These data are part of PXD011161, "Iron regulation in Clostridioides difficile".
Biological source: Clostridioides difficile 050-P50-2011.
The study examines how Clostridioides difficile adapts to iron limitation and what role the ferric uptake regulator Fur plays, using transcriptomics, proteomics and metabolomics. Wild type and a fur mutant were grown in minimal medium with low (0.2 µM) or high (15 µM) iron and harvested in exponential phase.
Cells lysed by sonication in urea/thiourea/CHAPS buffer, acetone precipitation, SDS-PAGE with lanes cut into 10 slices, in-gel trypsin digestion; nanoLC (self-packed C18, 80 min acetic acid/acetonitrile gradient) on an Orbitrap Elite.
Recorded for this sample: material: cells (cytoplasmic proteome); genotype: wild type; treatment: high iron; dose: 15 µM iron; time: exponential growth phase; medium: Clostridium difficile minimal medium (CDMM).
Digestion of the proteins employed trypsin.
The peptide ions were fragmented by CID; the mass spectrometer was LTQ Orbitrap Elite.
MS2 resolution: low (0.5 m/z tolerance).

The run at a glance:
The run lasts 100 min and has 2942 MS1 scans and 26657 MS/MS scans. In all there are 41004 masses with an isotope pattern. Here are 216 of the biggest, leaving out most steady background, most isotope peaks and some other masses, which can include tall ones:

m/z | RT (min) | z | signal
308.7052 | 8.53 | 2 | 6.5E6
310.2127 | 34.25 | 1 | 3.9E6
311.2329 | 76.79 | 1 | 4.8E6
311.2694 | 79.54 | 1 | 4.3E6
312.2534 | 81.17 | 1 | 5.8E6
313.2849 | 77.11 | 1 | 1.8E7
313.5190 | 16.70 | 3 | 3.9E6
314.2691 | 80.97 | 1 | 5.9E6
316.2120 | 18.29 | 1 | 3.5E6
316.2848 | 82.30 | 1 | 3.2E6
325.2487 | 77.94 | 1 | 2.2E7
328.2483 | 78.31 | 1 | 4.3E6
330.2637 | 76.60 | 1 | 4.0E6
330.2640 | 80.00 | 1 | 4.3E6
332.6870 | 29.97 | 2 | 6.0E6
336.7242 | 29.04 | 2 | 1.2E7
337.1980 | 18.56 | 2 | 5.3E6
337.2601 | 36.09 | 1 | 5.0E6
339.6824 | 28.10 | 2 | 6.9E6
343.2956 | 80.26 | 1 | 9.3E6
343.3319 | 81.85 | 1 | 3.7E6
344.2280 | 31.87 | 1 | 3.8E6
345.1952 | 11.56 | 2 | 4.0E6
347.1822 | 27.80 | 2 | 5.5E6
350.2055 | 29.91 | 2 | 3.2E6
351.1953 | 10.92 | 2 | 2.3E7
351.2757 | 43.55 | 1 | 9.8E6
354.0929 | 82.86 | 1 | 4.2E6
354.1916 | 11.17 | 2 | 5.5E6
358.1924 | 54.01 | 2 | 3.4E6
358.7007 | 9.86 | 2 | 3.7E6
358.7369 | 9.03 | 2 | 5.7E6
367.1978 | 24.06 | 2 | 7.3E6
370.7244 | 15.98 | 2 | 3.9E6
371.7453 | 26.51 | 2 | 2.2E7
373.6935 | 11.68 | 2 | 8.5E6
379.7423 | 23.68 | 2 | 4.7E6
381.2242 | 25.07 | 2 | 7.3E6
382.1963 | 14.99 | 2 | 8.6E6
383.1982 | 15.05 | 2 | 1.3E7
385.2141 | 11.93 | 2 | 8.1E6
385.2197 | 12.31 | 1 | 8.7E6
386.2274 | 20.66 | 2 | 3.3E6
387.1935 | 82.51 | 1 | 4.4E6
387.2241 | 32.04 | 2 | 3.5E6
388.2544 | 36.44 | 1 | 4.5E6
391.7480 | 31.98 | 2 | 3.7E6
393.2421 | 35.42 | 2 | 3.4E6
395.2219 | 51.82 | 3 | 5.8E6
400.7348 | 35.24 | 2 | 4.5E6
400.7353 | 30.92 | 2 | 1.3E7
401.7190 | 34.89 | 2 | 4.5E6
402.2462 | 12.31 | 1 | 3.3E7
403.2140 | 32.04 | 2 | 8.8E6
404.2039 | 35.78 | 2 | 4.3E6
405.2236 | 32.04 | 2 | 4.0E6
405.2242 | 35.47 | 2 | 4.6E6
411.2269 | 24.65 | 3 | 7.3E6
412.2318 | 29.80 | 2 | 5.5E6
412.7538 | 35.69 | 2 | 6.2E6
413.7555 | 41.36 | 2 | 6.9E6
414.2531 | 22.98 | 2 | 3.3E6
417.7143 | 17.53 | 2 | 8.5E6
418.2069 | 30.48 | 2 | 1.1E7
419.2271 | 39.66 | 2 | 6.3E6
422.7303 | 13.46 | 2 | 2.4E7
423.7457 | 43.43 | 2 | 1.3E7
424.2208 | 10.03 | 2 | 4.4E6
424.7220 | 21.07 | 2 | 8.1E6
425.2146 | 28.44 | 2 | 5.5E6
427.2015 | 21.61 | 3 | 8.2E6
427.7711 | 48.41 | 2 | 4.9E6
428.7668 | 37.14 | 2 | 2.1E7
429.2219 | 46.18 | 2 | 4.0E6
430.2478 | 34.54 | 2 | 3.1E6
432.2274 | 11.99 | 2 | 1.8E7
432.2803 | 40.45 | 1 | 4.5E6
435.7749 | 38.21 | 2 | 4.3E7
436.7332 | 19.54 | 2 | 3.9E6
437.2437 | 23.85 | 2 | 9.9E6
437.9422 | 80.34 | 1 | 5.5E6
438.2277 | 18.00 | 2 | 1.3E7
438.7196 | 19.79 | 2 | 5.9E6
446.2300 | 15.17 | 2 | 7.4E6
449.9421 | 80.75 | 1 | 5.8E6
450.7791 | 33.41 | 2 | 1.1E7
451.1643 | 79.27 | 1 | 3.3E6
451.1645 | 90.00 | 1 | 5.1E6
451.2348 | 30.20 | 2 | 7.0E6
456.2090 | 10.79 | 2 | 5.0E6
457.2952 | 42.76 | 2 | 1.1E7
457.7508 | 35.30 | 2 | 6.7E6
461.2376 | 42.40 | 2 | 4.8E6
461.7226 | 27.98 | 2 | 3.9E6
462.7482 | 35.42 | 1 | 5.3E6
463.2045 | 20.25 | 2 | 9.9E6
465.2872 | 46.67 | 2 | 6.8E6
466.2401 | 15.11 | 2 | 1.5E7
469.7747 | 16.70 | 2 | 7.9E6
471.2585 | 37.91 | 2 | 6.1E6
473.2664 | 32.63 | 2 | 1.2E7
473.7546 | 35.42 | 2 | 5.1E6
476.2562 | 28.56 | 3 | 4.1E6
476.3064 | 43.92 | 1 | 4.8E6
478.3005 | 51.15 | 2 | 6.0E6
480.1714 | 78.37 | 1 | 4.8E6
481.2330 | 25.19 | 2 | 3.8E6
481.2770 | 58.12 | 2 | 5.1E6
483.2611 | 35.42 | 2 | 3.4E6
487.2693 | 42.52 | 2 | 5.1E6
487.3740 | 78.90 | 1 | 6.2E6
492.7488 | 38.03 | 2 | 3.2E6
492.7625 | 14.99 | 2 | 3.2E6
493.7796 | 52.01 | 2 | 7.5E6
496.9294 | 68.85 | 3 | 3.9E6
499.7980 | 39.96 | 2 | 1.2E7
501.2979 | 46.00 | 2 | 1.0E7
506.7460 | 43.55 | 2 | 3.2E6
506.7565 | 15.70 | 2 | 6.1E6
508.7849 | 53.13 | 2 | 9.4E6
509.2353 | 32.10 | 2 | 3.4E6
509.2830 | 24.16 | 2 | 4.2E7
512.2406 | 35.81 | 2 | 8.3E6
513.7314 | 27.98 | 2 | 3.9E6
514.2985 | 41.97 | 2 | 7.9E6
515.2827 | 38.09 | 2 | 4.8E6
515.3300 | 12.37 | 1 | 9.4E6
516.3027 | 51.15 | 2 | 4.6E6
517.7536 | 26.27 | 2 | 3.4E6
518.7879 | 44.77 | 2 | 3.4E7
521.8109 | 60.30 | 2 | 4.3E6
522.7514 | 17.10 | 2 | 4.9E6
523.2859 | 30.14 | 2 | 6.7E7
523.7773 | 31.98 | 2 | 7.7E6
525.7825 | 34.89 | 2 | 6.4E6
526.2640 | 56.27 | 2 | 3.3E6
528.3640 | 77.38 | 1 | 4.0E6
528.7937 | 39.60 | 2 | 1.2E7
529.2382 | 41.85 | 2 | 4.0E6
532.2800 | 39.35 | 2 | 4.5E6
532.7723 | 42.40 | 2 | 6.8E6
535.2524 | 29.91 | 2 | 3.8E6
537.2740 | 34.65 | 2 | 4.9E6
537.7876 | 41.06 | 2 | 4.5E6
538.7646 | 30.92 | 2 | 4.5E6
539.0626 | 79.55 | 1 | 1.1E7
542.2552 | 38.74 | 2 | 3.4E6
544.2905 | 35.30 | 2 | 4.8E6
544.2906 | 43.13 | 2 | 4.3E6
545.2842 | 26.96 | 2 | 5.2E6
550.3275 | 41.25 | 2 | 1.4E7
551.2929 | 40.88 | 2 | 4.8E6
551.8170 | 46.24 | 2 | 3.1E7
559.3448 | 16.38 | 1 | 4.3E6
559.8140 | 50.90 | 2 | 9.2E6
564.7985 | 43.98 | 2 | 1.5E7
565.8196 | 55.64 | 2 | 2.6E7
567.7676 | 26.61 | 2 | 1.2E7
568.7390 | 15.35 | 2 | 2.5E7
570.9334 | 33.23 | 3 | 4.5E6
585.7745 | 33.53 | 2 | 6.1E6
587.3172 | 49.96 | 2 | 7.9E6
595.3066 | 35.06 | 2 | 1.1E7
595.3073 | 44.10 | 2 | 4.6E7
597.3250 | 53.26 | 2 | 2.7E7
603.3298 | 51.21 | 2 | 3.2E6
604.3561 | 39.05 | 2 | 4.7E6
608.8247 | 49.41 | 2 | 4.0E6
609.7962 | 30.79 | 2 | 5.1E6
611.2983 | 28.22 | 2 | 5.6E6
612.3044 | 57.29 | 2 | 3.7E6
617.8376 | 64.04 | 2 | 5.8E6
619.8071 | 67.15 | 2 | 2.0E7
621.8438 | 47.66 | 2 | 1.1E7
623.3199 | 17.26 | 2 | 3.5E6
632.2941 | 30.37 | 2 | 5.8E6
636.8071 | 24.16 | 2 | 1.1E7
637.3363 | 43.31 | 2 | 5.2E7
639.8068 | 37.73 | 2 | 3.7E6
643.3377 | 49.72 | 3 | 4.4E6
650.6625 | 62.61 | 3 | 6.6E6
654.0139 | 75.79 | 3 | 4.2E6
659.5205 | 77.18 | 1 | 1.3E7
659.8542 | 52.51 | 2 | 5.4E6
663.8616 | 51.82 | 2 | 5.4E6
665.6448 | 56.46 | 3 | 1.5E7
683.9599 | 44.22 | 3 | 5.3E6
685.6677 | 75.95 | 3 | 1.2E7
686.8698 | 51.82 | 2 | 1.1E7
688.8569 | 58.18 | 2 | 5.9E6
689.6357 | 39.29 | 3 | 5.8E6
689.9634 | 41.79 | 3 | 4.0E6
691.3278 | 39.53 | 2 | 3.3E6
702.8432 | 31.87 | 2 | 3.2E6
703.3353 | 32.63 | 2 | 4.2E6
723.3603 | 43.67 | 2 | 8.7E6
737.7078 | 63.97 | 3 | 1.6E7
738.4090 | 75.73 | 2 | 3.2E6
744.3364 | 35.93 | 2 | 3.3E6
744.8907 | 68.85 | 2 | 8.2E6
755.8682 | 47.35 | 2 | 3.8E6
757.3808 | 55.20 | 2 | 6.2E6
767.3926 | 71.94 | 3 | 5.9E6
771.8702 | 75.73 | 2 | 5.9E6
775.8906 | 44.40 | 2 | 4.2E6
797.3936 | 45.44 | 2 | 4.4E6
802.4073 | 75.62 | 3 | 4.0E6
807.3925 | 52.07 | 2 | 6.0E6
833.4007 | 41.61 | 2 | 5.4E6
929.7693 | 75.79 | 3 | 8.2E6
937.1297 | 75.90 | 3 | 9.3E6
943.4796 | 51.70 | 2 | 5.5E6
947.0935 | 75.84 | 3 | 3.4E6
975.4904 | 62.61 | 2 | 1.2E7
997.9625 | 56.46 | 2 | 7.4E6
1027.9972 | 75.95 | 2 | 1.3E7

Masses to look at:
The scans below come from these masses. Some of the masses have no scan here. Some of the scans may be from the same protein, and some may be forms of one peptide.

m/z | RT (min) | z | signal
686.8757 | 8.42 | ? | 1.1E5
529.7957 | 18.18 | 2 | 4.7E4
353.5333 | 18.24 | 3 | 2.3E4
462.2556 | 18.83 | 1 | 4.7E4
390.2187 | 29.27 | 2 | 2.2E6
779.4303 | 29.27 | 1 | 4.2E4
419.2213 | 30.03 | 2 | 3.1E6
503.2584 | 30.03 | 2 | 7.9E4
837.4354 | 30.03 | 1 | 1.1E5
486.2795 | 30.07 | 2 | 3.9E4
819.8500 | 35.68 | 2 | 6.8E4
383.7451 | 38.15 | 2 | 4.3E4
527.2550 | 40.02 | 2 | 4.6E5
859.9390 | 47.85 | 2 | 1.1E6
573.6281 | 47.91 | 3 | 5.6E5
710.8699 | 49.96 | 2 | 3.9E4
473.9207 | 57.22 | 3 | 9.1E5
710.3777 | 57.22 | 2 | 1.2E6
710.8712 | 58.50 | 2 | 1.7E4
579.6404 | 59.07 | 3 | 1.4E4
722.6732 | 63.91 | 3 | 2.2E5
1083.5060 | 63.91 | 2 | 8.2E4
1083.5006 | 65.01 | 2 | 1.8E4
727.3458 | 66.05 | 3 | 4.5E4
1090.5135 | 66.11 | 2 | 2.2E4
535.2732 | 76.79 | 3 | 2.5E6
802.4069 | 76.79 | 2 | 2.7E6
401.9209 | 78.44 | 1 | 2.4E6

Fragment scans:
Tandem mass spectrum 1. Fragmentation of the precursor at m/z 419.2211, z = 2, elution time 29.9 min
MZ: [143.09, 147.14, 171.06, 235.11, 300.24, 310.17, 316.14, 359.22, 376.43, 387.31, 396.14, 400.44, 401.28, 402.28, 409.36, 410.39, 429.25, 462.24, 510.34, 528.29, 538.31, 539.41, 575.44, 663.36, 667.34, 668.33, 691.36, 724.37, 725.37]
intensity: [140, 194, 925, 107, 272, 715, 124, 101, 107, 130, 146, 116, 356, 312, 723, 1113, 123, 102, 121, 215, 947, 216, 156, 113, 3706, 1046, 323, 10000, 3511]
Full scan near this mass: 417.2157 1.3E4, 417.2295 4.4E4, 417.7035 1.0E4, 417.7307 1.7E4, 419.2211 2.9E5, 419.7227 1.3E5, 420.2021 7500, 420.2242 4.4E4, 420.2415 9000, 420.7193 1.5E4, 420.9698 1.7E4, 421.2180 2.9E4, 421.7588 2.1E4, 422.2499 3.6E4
Peak labels: 147.14 = y1 +K; 310.17 = y2 +Y; 409.36 = y3 +V; 538.31 = y4 +E; 667.34 = y5 +E; 724.37 = y6 +G; 171.06 = b2 +IG; 300.24 = b3 +E; 429.25 = b4 +E; 528.29 = b5 +V; 691.36 = b6 +Y; 401.28 = a4; 410.39 = p-18^2; 539.41 = y4 M+1; 668.33 = y5 M+1; 725.37 = y6 M+1
Candidate peptides:
1. IGEEVYK: 0.99

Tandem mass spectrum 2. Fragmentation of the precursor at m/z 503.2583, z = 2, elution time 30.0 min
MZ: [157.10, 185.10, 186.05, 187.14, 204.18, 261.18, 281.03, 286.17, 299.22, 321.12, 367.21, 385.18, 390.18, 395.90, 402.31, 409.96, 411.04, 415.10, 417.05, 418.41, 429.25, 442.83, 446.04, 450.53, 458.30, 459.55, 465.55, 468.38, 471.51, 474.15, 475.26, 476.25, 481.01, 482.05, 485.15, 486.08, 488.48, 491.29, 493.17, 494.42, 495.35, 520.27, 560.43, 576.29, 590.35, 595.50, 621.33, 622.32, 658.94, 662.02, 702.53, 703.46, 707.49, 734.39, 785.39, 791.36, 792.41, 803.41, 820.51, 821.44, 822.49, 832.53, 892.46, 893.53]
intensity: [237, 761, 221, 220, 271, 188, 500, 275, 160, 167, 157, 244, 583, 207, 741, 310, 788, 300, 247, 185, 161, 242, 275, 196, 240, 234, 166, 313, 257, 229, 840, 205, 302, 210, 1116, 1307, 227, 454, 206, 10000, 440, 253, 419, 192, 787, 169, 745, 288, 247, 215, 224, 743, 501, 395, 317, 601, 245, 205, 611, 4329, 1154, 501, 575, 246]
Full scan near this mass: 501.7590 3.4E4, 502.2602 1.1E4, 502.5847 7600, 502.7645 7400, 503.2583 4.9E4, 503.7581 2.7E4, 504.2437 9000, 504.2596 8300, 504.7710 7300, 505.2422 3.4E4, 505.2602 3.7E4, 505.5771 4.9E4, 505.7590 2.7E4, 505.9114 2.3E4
Peak labels: 520.27 = y4; 621.33 = y5 +T; 734.39 = y6 +L; 821.44 = y7 +S; 892.46 = y8 +A; 185.10 = b2 +IA; 385.18 = b4 +SL; 803.41 = y7-18; 468.38 = b5-18; 157.10 = a2; 458.30 = a5; 494.42 = p-18^2; 622.32 = y5 M+1; 822.49 = y7 M+1; 893.53 = y8 M+1
Candidate peptides:
1. IASLTDEEK: 0.70

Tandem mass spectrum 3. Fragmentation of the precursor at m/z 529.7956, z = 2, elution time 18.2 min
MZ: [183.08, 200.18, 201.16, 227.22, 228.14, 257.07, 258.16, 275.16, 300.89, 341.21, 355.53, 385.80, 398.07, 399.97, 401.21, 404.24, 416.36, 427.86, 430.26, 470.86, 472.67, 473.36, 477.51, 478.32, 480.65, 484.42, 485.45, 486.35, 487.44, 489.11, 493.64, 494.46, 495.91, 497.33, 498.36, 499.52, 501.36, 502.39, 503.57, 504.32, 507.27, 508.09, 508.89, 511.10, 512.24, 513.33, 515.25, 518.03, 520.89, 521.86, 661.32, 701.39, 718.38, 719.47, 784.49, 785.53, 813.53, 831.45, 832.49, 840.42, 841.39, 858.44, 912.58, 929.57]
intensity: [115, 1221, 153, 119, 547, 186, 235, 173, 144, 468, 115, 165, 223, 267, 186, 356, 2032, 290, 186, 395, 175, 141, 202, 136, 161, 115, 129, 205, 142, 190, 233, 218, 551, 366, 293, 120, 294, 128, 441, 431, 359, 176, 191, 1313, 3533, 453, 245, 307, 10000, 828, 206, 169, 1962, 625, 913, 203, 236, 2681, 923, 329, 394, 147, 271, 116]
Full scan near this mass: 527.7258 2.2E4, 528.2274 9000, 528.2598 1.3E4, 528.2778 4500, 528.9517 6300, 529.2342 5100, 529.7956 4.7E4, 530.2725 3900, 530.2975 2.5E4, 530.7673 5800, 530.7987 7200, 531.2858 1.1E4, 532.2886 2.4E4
Peak labels: 404.24 = y3 +EQK; 661.32 = y5 +EK; 718.38 = y6 +G; 831.45 = y7 +I; 416.36 = y7^2; 228.14 = b2 +NI; 341.21 = b3 +I; 784.49 = b7; 912.58 = b8 +Q; 258.16 = y2-17; 515.25 = y4-17; 813.53 = y7-18; 200.18 = a2; 520.89 = p-18^2; 719.47 = y6 M+1; 785.53 = b7 M+1; 832.49 = y7 M+1
Candidate peptides:
1. NIIGEKEQK: 0.99

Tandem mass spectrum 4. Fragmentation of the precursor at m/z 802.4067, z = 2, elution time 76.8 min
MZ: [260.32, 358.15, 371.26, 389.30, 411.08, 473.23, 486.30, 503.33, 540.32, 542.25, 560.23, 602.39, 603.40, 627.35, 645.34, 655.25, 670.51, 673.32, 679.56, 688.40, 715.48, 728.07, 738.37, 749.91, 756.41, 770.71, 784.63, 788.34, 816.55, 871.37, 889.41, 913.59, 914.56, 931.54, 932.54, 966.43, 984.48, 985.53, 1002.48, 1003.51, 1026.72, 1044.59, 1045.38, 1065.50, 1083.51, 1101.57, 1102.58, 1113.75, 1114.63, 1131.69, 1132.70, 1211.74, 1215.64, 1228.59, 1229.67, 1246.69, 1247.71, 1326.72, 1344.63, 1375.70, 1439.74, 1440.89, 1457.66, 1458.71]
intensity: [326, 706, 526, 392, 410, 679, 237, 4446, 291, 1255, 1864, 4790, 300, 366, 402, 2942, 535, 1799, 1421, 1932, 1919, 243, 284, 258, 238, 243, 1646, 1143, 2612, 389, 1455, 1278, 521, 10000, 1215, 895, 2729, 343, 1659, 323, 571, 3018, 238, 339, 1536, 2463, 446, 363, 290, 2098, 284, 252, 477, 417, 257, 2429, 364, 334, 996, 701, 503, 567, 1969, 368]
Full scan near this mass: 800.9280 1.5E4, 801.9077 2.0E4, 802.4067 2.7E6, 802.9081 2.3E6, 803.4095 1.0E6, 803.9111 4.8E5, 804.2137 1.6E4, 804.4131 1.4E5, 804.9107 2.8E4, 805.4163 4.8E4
Peak labels: 260.32 = y2 +IK; 389.30 = y3 +E; 503.33 = y4 +N; 602.39 = y5 +V; 715.48 = y6 +I; 816.55 = y7 +T; 931.54 = y8 +D; 1044.59 = y9 +I; 1131.69 = y10 +S; 1246.69 = y11 +D; 1375.70 = y12 +E; 688.40 = y12^2; 358.15 = b3 +DIE; 473.23 = b4 +D; 560.23 = b5 +S; 673.32 = b6 +I; 788.34 = b7 +D; 889.41 = b8 +T; 1002.48 = b9 +I; 1101.57 = b10 +V; 1215.64 = b11 +N; 1344.63 = b12 +E; 1457.66 = b13 +I; 371.26 = y3-18; 486.30 = y4-17; 913.59 = y8-18; 1026.72 = y9-18; 1113.75 = y10-18; 1228.59 = y11-18; 679.56 = y12-18^2; 542.25 = b5-18; 655.25 = b6-18; 871.37 = b8-18; 984.48 = b9-18; 1083.51 = b10-18; 1326.72 = b12-18; 1439.74 = b13-18; 645.34 = a6; 603.40 = y5 M+1; 932.54 = y8 M+1; 985.53 = b9-18 M+1; 1003.51 = b9 M+1; 1102.58 = b10 M+1; 1132.70 = y10 M+1; 1247.71 = y11 M+1; 1458.71 = b13 M+1
Candidate peptides:
1. DIEDSIDTIVNEIK: 0.99

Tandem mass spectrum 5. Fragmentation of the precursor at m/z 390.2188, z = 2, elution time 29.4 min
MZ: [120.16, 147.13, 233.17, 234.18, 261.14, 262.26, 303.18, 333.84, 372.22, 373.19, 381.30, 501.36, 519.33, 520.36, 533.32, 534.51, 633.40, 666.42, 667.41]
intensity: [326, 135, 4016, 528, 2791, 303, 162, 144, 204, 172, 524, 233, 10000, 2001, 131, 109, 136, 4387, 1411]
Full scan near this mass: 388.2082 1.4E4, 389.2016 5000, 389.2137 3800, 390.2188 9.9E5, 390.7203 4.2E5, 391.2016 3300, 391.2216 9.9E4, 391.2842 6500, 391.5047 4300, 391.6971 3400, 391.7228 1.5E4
Peak labels: 147.13 = y1 +K; 519.33 = y5; 666.42 = y6 +F; 261.14 = b2 +IF; 633.40 = b6; 501.36 = y5-18; 233.17 = a2; 381.30 = p-18^2; 120.16 = immonium F; 520.36 = y5 M+1; 667.41 = y6 M+1
Candidate peptides:
1. IFESGVK: 0.90

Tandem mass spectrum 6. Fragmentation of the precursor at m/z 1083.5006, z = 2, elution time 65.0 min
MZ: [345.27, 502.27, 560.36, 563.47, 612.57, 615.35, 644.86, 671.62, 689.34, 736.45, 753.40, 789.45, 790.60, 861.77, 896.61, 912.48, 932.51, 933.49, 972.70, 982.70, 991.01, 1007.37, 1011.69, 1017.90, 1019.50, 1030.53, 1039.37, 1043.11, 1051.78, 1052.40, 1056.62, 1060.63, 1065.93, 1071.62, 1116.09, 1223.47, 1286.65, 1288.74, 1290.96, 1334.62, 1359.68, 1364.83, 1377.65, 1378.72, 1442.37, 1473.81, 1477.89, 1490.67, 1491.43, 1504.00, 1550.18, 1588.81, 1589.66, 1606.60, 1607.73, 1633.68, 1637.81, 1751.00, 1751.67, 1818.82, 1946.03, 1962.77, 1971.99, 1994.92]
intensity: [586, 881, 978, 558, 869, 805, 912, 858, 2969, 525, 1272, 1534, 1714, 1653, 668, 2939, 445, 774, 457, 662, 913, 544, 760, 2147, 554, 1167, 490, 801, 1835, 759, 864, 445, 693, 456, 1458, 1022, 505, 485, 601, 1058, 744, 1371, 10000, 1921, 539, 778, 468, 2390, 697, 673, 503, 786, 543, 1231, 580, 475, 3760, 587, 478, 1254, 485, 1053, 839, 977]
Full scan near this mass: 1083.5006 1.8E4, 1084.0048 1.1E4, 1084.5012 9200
Peak labels: 560.36 = y6; 689.34 = y7 +E; 932.51 = y10 +AGD; 1019.50 = y11 +S; 1223.47 = y13 +GF; 612.57 = y13^2; 1377.65 = y15 +PG; 1490.67 = y16 +L; 1637.81 = y17 +M[+15.9949]; 1751.00 = y18 +I; 789.45 = b7; 1477.89 = b15; 1606.60 = b16 +E; 1818.82 = b18 +PD; 1962.77 = b20 +GS; 1359.68 = y15-18; 1473.81 = y16-17; 982.70 = b10-18; 1288.74 = b13-17; 1588.81 = b16-18; 1946.03 = b20-17; 972.70 = a10; 1334.62 = a14; 1378.72 = y15 M+1; 1607.73 = b16 M+1
Candidate peptides:
1. SSQIIM[+15.9949]LPGGFSAGDEPDGSGK: 0.99

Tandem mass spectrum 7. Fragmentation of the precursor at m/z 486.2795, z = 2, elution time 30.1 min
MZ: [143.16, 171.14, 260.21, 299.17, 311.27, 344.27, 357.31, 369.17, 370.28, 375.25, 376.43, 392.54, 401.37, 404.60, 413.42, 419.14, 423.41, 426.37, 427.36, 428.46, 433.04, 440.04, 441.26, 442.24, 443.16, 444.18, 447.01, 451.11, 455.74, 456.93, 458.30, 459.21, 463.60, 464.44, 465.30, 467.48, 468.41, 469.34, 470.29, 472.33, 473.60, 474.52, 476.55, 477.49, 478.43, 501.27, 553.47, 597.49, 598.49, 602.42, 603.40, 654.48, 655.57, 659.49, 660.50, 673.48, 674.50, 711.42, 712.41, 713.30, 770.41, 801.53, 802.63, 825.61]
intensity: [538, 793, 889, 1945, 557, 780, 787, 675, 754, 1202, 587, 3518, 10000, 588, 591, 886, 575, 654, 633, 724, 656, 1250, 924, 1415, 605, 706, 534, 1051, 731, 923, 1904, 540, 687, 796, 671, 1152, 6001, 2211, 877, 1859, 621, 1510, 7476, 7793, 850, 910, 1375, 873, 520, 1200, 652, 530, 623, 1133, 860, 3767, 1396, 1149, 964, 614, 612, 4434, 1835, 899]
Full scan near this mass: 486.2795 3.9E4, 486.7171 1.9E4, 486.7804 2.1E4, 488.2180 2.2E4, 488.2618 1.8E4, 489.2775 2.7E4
Peak labels: 260.21 = y2 +LK; 375.25 = y3 +D; 602.42 = y5 +QV; 673.48 = y6 +A; 801.53 = y7 +Q; 401.37 = y7^2; 451.11 = y8^2 +V; 171.14 = b2 +AV; 299.17 = b3 +Q; 370.28 = b4 +A; 597.49 = b6 +QV; 825.61 = b8 +DL; 357.31 = y3-18; 143.16 = a2; 477.49 = p-18^2; 674.50 = y6 M+1; 802.63 = y7 M+1
Candidate peptides:
1. AVQAQVDLK: 0.99

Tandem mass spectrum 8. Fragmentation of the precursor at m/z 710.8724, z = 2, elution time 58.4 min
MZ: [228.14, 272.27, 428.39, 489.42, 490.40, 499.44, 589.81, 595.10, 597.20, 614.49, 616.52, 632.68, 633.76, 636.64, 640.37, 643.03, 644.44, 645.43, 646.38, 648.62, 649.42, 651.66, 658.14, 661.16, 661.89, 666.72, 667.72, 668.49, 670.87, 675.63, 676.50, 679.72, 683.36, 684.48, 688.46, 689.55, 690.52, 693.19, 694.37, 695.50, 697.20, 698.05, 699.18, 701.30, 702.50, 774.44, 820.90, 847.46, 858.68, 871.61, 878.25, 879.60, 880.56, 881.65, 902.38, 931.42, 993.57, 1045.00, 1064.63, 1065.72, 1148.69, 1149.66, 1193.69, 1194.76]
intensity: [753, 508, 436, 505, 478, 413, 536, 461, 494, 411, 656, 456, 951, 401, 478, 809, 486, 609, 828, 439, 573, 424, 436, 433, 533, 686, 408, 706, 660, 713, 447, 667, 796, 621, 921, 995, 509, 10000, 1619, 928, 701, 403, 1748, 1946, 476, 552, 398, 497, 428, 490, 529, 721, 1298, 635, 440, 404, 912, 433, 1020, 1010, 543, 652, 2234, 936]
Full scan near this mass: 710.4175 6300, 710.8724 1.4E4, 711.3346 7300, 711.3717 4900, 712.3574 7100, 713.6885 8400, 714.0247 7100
Peak labels: 880.56 = y7; 993.57 = y8 +I; 1064.63 = y9 +A; 1193.69 = y10 +E; 228.14 = b2 +VQ; 428.39 = b4 +EA; 931.42 = b8; 881.65 = y7 M+1; 1194.76 = y10 M+1
Candidate peptides:
1. VQEAINEFLTQ[+0.9840]K: 0.40
2. VQEAIN[+0.9840]EFLTQK: 0.30

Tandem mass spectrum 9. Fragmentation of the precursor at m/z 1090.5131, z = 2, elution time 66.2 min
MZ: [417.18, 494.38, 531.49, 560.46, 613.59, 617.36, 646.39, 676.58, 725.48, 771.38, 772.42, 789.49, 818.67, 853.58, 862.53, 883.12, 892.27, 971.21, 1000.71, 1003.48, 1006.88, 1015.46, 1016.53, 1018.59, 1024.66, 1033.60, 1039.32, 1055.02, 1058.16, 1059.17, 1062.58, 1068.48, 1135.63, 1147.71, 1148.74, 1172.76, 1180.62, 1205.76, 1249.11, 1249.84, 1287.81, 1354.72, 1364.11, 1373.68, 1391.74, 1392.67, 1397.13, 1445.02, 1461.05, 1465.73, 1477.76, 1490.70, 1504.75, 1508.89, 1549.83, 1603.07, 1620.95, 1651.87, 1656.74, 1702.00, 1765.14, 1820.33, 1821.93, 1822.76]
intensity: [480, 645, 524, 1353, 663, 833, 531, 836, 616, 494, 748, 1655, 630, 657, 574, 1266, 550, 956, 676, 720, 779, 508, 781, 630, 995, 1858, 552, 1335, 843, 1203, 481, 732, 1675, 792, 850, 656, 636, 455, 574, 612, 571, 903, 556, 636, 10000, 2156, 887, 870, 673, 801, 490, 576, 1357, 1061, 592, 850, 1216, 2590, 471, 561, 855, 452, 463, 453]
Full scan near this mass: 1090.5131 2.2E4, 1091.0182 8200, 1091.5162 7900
Peak labels: 560.46 = y6; 818.67 = y8 +DE[+14.0157]; 1033.60 = y11 +SAG; 1180.62 = y12 +F; 1391.74 = y15 +PGG; 1504.75 = y16 +L; 1651.87 = y17 +M[+15.9949]; 1765.14 = y18 +I; 883.12 = y18^2; 676.58 = b6; 789.49 = b7 +L; 1000.71 = b10 +PGG; 1147.71 = b11 +F; 1477.76 = b15; 1620.95 = b16 +E[+14.0157]; 1015.46 = y11-18; 1016.53 = y11-17; 1373.68 = y15-18; 771.38 = b7-18; 772.42 = b7-17; 1287.81 = b13-18; 1603.07 = b16-18; 1392.67 = y15 M+1
Candidate peptides:
1. SSQIIM[+15.9949]LPGGFSAGDE[+14.0157]PDGSGK: 0.40

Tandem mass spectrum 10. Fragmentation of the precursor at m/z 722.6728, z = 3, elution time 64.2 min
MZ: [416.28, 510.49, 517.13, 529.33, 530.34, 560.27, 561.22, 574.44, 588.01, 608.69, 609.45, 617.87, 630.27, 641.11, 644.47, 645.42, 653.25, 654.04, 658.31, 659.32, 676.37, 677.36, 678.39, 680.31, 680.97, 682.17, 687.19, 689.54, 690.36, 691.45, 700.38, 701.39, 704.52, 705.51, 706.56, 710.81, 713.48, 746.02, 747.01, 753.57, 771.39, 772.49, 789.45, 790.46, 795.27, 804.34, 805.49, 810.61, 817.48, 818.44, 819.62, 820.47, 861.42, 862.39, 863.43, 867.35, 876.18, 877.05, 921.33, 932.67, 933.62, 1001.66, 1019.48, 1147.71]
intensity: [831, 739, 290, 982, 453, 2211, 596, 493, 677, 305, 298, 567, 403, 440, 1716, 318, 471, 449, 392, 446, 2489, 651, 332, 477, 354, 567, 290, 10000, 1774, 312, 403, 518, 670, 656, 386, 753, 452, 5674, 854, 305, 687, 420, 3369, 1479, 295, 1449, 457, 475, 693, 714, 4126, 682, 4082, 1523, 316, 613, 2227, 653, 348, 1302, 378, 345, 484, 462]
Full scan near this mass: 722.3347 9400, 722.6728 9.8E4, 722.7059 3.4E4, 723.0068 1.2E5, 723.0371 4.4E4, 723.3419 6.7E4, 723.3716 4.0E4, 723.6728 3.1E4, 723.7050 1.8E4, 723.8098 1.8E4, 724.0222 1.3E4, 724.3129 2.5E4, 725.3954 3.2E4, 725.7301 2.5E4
Same neutral mass as scan 6, at another charge. Shared peaks include that scan's b7, y6 and y11.
Peak labels: 560.27 = y6; 804.34 = y8 +DE; 861.42 = y9 +G; 1019.48 = y11 +SA; 689.54 = y15^2; 746.02 = y16^2 +L; 819.62 = y17^2 +M[+15.9949]; 876.18 = y18^2 +I; 932.67 = y19^2 +I; 416.28 = b4; 529.33 = b5 +I; 676.37 = b6 +M[+15.9949]; 789.45 = b7 +L; 1147.71 = b11; 617.87 = b12^2 +S; 658.31 = b6-18; 659.32 = b6-17; 771.39 = b7-18; 644.47 = b13-18^2; 530.34 = b5 M+1; 561.22 = y6 M+1; 677.36 = b6 M+1; 790.46 = b7 M+1; 805.49 = y8 M+1; 862.39 = y9 M+1
Candidate peptides:
1. SSQIIM[+15.9949]LPGGFSAGDEPDGSGK: 0.99

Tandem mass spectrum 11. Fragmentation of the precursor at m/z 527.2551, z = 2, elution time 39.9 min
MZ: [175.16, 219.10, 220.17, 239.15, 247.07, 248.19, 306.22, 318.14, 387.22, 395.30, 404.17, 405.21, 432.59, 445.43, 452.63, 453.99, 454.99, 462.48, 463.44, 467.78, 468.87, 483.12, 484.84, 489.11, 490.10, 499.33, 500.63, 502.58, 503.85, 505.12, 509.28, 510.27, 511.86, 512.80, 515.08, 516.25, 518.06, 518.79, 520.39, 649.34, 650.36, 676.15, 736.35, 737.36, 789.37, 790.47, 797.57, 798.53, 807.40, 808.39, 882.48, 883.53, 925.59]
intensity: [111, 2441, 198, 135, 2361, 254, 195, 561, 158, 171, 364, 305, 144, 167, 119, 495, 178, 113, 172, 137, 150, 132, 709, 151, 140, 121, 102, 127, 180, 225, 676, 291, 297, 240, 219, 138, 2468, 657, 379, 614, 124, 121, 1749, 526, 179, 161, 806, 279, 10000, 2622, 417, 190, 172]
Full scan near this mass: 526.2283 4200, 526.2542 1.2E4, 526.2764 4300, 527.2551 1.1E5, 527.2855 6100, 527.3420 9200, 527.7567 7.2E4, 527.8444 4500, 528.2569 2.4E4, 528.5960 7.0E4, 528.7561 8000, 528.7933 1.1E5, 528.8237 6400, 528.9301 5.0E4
Peak labels: 520.39 = y4; 736.35 = y6 +SE; 807.40 = y7 +A; 404.17 = y7^2; 247.07 = b2 +FV; 318.14 = b3 +A; 219.10 = a2; 518.06 = p-18^2; 737.36 = y6 M+1; 808.39 = y7 M+1
Candidate peptides:
1. FVASEDVMR: 0.99

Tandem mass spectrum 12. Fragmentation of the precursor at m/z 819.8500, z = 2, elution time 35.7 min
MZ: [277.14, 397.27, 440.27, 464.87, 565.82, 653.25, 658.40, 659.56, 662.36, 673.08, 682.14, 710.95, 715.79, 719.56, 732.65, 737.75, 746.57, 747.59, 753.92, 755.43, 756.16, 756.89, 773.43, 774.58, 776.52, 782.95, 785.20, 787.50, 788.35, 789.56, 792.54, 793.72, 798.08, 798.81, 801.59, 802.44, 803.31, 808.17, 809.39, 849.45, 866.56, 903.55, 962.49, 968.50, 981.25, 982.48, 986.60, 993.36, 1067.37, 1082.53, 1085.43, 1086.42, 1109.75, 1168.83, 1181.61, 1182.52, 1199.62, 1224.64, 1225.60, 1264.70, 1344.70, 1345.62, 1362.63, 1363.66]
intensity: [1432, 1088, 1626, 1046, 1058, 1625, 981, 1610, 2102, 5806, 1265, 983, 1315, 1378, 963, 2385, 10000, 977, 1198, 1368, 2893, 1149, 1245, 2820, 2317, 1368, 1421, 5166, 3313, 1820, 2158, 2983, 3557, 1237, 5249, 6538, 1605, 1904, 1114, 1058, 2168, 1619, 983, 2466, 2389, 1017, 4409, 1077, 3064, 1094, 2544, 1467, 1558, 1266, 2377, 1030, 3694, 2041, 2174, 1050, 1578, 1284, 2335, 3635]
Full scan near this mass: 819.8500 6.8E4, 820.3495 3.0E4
Peak labels: none
Candidate peptides: no confident match

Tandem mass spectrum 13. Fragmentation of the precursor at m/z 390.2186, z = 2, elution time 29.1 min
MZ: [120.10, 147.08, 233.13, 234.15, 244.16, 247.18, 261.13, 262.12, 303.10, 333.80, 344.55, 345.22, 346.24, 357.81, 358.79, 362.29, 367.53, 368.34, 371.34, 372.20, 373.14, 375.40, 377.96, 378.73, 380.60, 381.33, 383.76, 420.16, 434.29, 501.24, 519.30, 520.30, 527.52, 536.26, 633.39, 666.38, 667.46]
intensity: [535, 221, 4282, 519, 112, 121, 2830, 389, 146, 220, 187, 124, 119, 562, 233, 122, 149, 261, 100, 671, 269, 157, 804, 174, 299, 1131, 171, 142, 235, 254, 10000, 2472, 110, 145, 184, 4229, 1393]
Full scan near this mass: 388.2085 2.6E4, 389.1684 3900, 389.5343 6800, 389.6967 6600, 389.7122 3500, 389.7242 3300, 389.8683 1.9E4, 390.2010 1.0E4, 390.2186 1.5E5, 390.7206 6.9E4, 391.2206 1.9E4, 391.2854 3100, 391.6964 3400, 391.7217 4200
The same precursor as scan 5 and at about the same time. The peaks in common include scan 5's b2, b6, y1, y5 and y6.
Peak labels: 147.08 = y1 +K; 519.30 = y5; 666.38 = y6 +F; 333.80 = y6^2; 261.13 = b2 +IF; 633.39 = b6; 501.24 = y5-18; 233.13 = a2; 381.33 = p-18^2; 120.10 = immonium F; 520.30 = y5 M+1; 667.46 = y6 M+1
Candidate peptides:
1. IFESGVK: 0.55

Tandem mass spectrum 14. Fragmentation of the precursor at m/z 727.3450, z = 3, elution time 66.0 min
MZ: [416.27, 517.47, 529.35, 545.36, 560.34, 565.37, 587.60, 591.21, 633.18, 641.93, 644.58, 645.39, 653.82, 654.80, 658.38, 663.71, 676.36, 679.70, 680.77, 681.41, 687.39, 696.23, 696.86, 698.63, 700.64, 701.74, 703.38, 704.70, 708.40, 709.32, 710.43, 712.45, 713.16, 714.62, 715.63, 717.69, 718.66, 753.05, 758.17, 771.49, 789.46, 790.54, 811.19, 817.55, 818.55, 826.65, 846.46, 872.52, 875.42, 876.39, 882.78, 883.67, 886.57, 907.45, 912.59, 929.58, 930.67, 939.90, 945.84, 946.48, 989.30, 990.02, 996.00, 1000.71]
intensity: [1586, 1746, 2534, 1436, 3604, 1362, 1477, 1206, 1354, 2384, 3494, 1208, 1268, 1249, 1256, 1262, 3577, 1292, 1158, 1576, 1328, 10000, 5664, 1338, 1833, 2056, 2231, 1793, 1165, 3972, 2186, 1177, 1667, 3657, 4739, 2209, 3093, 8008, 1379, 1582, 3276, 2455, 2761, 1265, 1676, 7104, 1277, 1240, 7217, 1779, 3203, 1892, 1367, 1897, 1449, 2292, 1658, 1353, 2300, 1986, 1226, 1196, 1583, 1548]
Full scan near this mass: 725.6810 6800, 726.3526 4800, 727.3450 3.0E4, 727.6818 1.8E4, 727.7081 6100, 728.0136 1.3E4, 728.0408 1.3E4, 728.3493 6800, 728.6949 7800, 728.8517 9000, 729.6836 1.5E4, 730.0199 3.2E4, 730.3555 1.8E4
Relative to scan 10, this peptide measures about 14.02 Da heavier. Shared peaks include that scan's b4, b5, b6, b7 and y6. Shifted by that mass, divided by the ion's charge: scan 10's y9 to 875.42, y15^2 to 696.23, y16^2 to 753.05, y17^2 to 826.65, y18^2 to 882.78.
Peak labels: 560.34 = y6; 703.38 = y7 +E[+14.0157]; 875.42 = y9 +GD; 946.48 = y10 +A; 517.47 = y11^2 +S; 696.23 = y15^2; 753.05 = y16^2 +L; 826.65 = y17^2 +M[+15.9949]; 882.78 = y18^2 +I; 416.27 = b4; 529.35 = b5 +I; 676.36 = b6 +M[+15.9949]; 789.46 = b7 +L; 886.57 = b8 +P; 811.19 = b16^2; 658.38 = b6-18; 771.49 = b7-18; 644.58 = b13-18^2; 876.39 = y9 M+1
Candidate peptides:
1. SSQIIM[+15.9949]LPGGFSAGDE[+14.0157]PDGSGK: 0.85

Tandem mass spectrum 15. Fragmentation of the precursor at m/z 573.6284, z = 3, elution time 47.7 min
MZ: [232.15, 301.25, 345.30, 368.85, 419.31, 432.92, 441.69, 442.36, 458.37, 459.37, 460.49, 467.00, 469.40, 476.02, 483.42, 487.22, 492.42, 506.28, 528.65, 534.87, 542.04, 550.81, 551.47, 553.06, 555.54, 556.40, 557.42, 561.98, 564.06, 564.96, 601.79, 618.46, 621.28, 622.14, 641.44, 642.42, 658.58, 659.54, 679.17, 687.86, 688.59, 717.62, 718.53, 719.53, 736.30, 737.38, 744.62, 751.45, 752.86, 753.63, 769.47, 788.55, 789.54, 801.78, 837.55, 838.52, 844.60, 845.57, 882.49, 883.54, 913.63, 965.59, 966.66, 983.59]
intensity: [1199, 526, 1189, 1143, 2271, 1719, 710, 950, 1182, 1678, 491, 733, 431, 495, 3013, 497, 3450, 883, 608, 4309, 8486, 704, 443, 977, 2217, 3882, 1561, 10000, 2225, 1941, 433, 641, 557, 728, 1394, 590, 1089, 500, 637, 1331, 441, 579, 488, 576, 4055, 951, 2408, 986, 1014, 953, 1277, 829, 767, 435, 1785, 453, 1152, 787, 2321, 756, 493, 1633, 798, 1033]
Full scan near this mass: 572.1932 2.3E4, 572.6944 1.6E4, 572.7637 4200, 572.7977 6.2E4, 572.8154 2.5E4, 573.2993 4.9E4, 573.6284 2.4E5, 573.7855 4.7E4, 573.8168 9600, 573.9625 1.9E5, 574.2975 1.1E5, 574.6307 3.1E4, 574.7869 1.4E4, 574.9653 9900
Peak labels: 232.15 = y2 +GR; 345.30 = y3 +I; 459.37 = y4 +N; 736.30 = y6 +YN; 368.85 = y6^2; 837.55 = y7 +T; 419.31 = y7^2; 476.02 = y8^2 +L; 769.47 = b8; 882.49 = b9 +L; 983.59 = b10 +T; 492.42 = b10^2; 687.86 = b13^2 +YNN; 744.62 = b14^2 +I; 556.40 = y5-17; 751.45 = b8-18; 432.92 = b9-18^2; 965.59 = b10-18; 483.42 = b10-18^2; 460.49 = y4 M+1; 557.42 = y5-17 M+1; 737.38 = y6 M+1; 838.52 = y7 M+1; 883.54 = b9 M+1; 966.66 = b10-18 M+1
Candidate peptides:
1. VPSESAPTLTYNNIGR: 0.90

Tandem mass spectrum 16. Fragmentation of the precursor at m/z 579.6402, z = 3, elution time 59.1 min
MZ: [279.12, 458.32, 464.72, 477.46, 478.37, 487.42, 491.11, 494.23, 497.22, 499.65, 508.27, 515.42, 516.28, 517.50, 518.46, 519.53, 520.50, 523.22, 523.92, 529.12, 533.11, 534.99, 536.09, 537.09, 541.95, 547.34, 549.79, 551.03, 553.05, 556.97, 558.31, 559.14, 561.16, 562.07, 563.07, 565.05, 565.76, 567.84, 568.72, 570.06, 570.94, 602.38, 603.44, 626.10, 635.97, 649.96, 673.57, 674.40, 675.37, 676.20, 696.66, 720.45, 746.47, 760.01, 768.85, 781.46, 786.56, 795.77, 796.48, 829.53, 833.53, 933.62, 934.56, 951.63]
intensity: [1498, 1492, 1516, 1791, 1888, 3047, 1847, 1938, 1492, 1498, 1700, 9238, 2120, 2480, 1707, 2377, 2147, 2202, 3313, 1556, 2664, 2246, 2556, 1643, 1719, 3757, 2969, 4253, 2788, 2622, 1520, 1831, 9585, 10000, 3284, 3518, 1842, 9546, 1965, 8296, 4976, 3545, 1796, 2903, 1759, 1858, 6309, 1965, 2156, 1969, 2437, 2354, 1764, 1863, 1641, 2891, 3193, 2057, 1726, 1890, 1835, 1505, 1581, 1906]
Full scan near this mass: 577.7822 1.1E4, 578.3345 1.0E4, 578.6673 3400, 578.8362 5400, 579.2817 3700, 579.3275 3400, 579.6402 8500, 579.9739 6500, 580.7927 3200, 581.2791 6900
Peak labels: 487.42 = y5; 602.38 = y6 +D; 673.57 = y7 +A; 786.56 = y8 +I; 951.63 = b9; 533.11 = b10^2 +I; 626.10 = b12^2 +AD; 746.47 = b15^2 +GIA; 523.92 = b10-18^2; 603.44 = y6 M+1; 674.40 = y7 M+1
Candidate peptides:
1. VTTAFNDTTIADGIAVK: 0.90

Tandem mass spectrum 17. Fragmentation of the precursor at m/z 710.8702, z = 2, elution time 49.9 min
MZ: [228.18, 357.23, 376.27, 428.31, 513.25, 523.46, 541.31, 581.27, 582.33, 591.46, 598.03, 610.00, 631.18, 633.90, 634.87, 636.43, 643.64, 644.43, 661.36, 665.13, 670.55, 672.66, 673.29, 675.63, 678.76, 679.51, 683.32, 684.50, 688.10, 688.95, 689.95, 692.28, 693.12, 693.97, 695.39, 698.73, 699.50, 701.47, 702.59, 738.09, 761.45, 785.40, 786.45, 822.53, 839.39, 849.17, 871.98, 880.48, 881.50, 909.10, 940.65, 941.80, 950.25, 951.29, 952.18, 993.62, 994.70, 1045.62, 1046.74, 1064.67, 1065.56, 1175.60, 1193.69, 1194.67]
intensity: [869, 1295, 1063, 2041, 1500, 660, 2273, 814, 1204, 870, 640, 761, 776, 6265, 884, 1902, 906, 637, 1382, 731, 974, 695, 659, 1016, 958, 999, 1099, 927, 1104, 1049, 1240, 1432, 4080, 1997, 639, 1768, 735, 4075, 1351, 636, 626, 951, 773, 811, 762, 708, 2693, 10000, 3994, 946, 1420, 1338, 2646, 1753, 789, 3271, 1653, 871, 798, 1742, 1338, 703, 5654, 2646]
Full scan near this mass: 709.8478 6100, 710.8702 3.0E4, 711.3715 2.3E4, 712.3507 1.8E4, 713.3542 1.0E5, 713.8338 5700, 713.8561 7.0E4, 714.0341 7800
Peak labels: 376.27 = y3 +TQK; 636.43 = y5 +FL; 880.48 = y7 +N[+0.9840]E; 993.62 = y8 +I; 1064.67 = y9 +A; 1193.69 = y10 +E; 661.36 = y11^2 +Q; 228.18 = b2 +VQ; 357.23 = b3 +E; 428.31 = b4 +A; 541.31 = b5 +I; 785.40 = b7 +N[+0.9840]E; 1045.62 = b9 +FL; 1175.60 = y10-18; 523.46 = b5-18; 701.47 = p-18^2; 881.50 = y7 M+1; 994.70 = y8 M+1; 1065.56 = y9 M+1; 1194.67 = y10 M+1
Candidate peptides:
1. VQEAIN[+0.9840]EFLTQK: 0.95

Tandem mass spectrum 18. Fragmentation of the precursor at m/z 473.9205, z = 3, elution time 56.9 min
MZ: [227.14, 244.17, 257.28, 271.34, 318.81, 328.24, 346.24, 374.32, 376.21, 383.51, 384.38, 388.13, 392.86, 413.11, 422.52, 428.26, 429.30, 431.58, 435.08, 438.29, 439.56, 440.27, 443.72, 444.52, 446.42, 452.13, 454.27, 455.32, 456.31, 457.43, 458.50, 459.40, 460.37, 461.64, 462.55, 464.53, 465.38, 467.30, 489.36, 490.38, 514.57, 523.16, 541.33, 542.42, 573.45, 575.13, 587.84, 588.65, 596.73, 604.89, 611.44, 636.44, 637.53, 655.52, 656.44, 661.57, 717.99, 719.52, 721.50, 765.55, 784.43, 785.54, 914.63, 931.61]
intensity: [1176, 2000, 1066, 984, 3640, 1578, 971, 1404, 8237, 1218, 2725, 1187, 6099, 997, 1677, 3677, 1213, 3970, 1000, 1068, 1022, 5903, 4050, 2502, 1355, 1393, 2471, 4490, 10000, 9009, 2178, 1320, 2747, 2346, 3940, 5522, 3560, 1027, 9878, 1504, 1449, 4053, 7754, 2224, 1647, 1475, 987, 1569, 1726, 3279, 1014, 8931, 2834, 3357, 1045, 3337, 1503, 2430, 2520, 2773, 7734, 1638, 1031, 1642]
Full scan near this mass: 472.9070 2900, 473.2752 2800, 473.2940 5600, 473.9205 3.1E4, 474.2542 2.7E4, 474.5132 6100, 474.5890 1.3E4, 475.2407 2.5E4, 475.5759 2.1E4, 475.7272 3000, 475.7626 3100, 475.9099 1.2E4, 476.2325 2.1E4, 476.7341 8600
Relative to scan 17, the neutral mass is about 0.99 Da lighter. The peaks in common include that scan's b4, b5, y3 and y5.
Peak labels: 376.21 = y3 +TQK; 489.36 = y4 +L; 636.44 = y5 +F; 318.81 = y5^2; 765.55 = y6 +E; 383.51 = y6^2; 440.27 = y7^2 +N; 428.26 = b4; 541.33 = b5 +I; 655.52 = b6 +N; 328.24 = b6^2; 784.43 = b7 +E; 392.86 = b7^2; 523.16 = b9^2 +FL; 573.45 = b10^2 +T; 429.30 = b4 M+1; 490.38 = y4 M+1; 542.42 = b5 M+1; 656.44 = b6 M+1; 785.54 = b7 M+1
Candidate peptides:
1. VQEAINEFLTQK: 0.99

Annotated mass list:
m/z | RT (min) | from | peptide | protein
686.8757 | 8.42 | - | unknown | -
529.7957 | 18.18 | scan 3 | NIIGEKEQK | purL
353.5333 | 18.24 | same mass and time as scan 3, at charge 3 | NIIGEKEQK | purL
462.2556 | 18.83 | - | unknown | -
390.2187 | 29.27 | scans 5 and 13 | IFESGVK | purL
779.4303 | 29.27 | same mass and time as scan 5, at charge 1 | IFESGVK | purL
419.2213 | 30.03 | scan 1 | IGEEVYK | purL
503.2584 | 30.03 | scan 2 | IASLTDEEK (uncertain) | tdcB, if the peptide is right
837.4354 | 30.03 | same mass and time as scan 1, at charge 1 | IGEEVYK | purL
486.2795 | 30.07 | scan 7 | AVQAQVDLK | fabD
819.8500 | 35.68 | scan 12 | unknown | -
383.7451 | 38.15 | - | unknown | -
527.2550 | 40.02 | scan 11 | FVASEDVMR | purL
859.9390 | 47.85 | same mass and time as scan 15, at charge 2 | VPSESAPTLTYNNIGR | purL
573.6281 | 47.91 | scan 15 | VPSESAPTLTYNNIGR | purL
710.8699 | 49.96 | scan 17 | VQEAIN[+0.9840]EFLTQK | purL
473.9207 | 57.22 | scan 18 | VQEAINEFLTQK | purL
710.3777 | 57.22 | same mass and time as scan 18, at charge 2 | VQEAINEFLTQK | purL
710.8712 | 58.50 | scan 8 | VQEAINEFLTQ[+0.9840]K (only a guess) | purL, if the peptide is right
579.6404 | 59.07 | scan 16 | VTTAFNDTTIADGIAVK | tdcB
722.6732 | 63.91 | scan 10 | SSQIIM[+15.9949]LPGGFSAGDEPDGSGK | purL
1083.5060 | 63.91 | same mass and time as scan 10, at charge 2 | SSQIIM[+15.9949]LPGGFSAGDEPDGSGK | purL
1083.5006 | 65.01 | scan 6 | SSQIIM[+15.9949]LPGGFSAGDEPDGSGK | purL
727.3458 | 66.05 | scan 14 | SSQIIM[+15.9949]LPGGFSAGDE[+14.0157]PDGSGK | purL
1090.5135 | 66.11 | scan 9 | SSQIIM[+15.9949]LPGGFSAGDE[+14.0157]PDGSGK (only a guess) | purL, if the peptide is right
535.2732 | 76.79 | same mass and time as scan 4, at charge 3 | DIEDSIDTIVNEIK | purL
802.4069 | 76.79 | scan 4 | DIEDSIDTIVNEIK | purL
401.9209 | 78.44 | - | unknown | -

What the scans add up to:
- Scans 1, 3, 4, 5, 6, 10, 11, 14, 15, 17 and 18: 8 peptides of Phosphoribosylformylglycinamidine synthase (purL, Q18CW3). These scans cover residues 1044-1079, 1090-1101, 1128-1143, 1181-1189 and 1243-1265 of its 1268 residues. Scans 8, 9 and 13 may belong here too.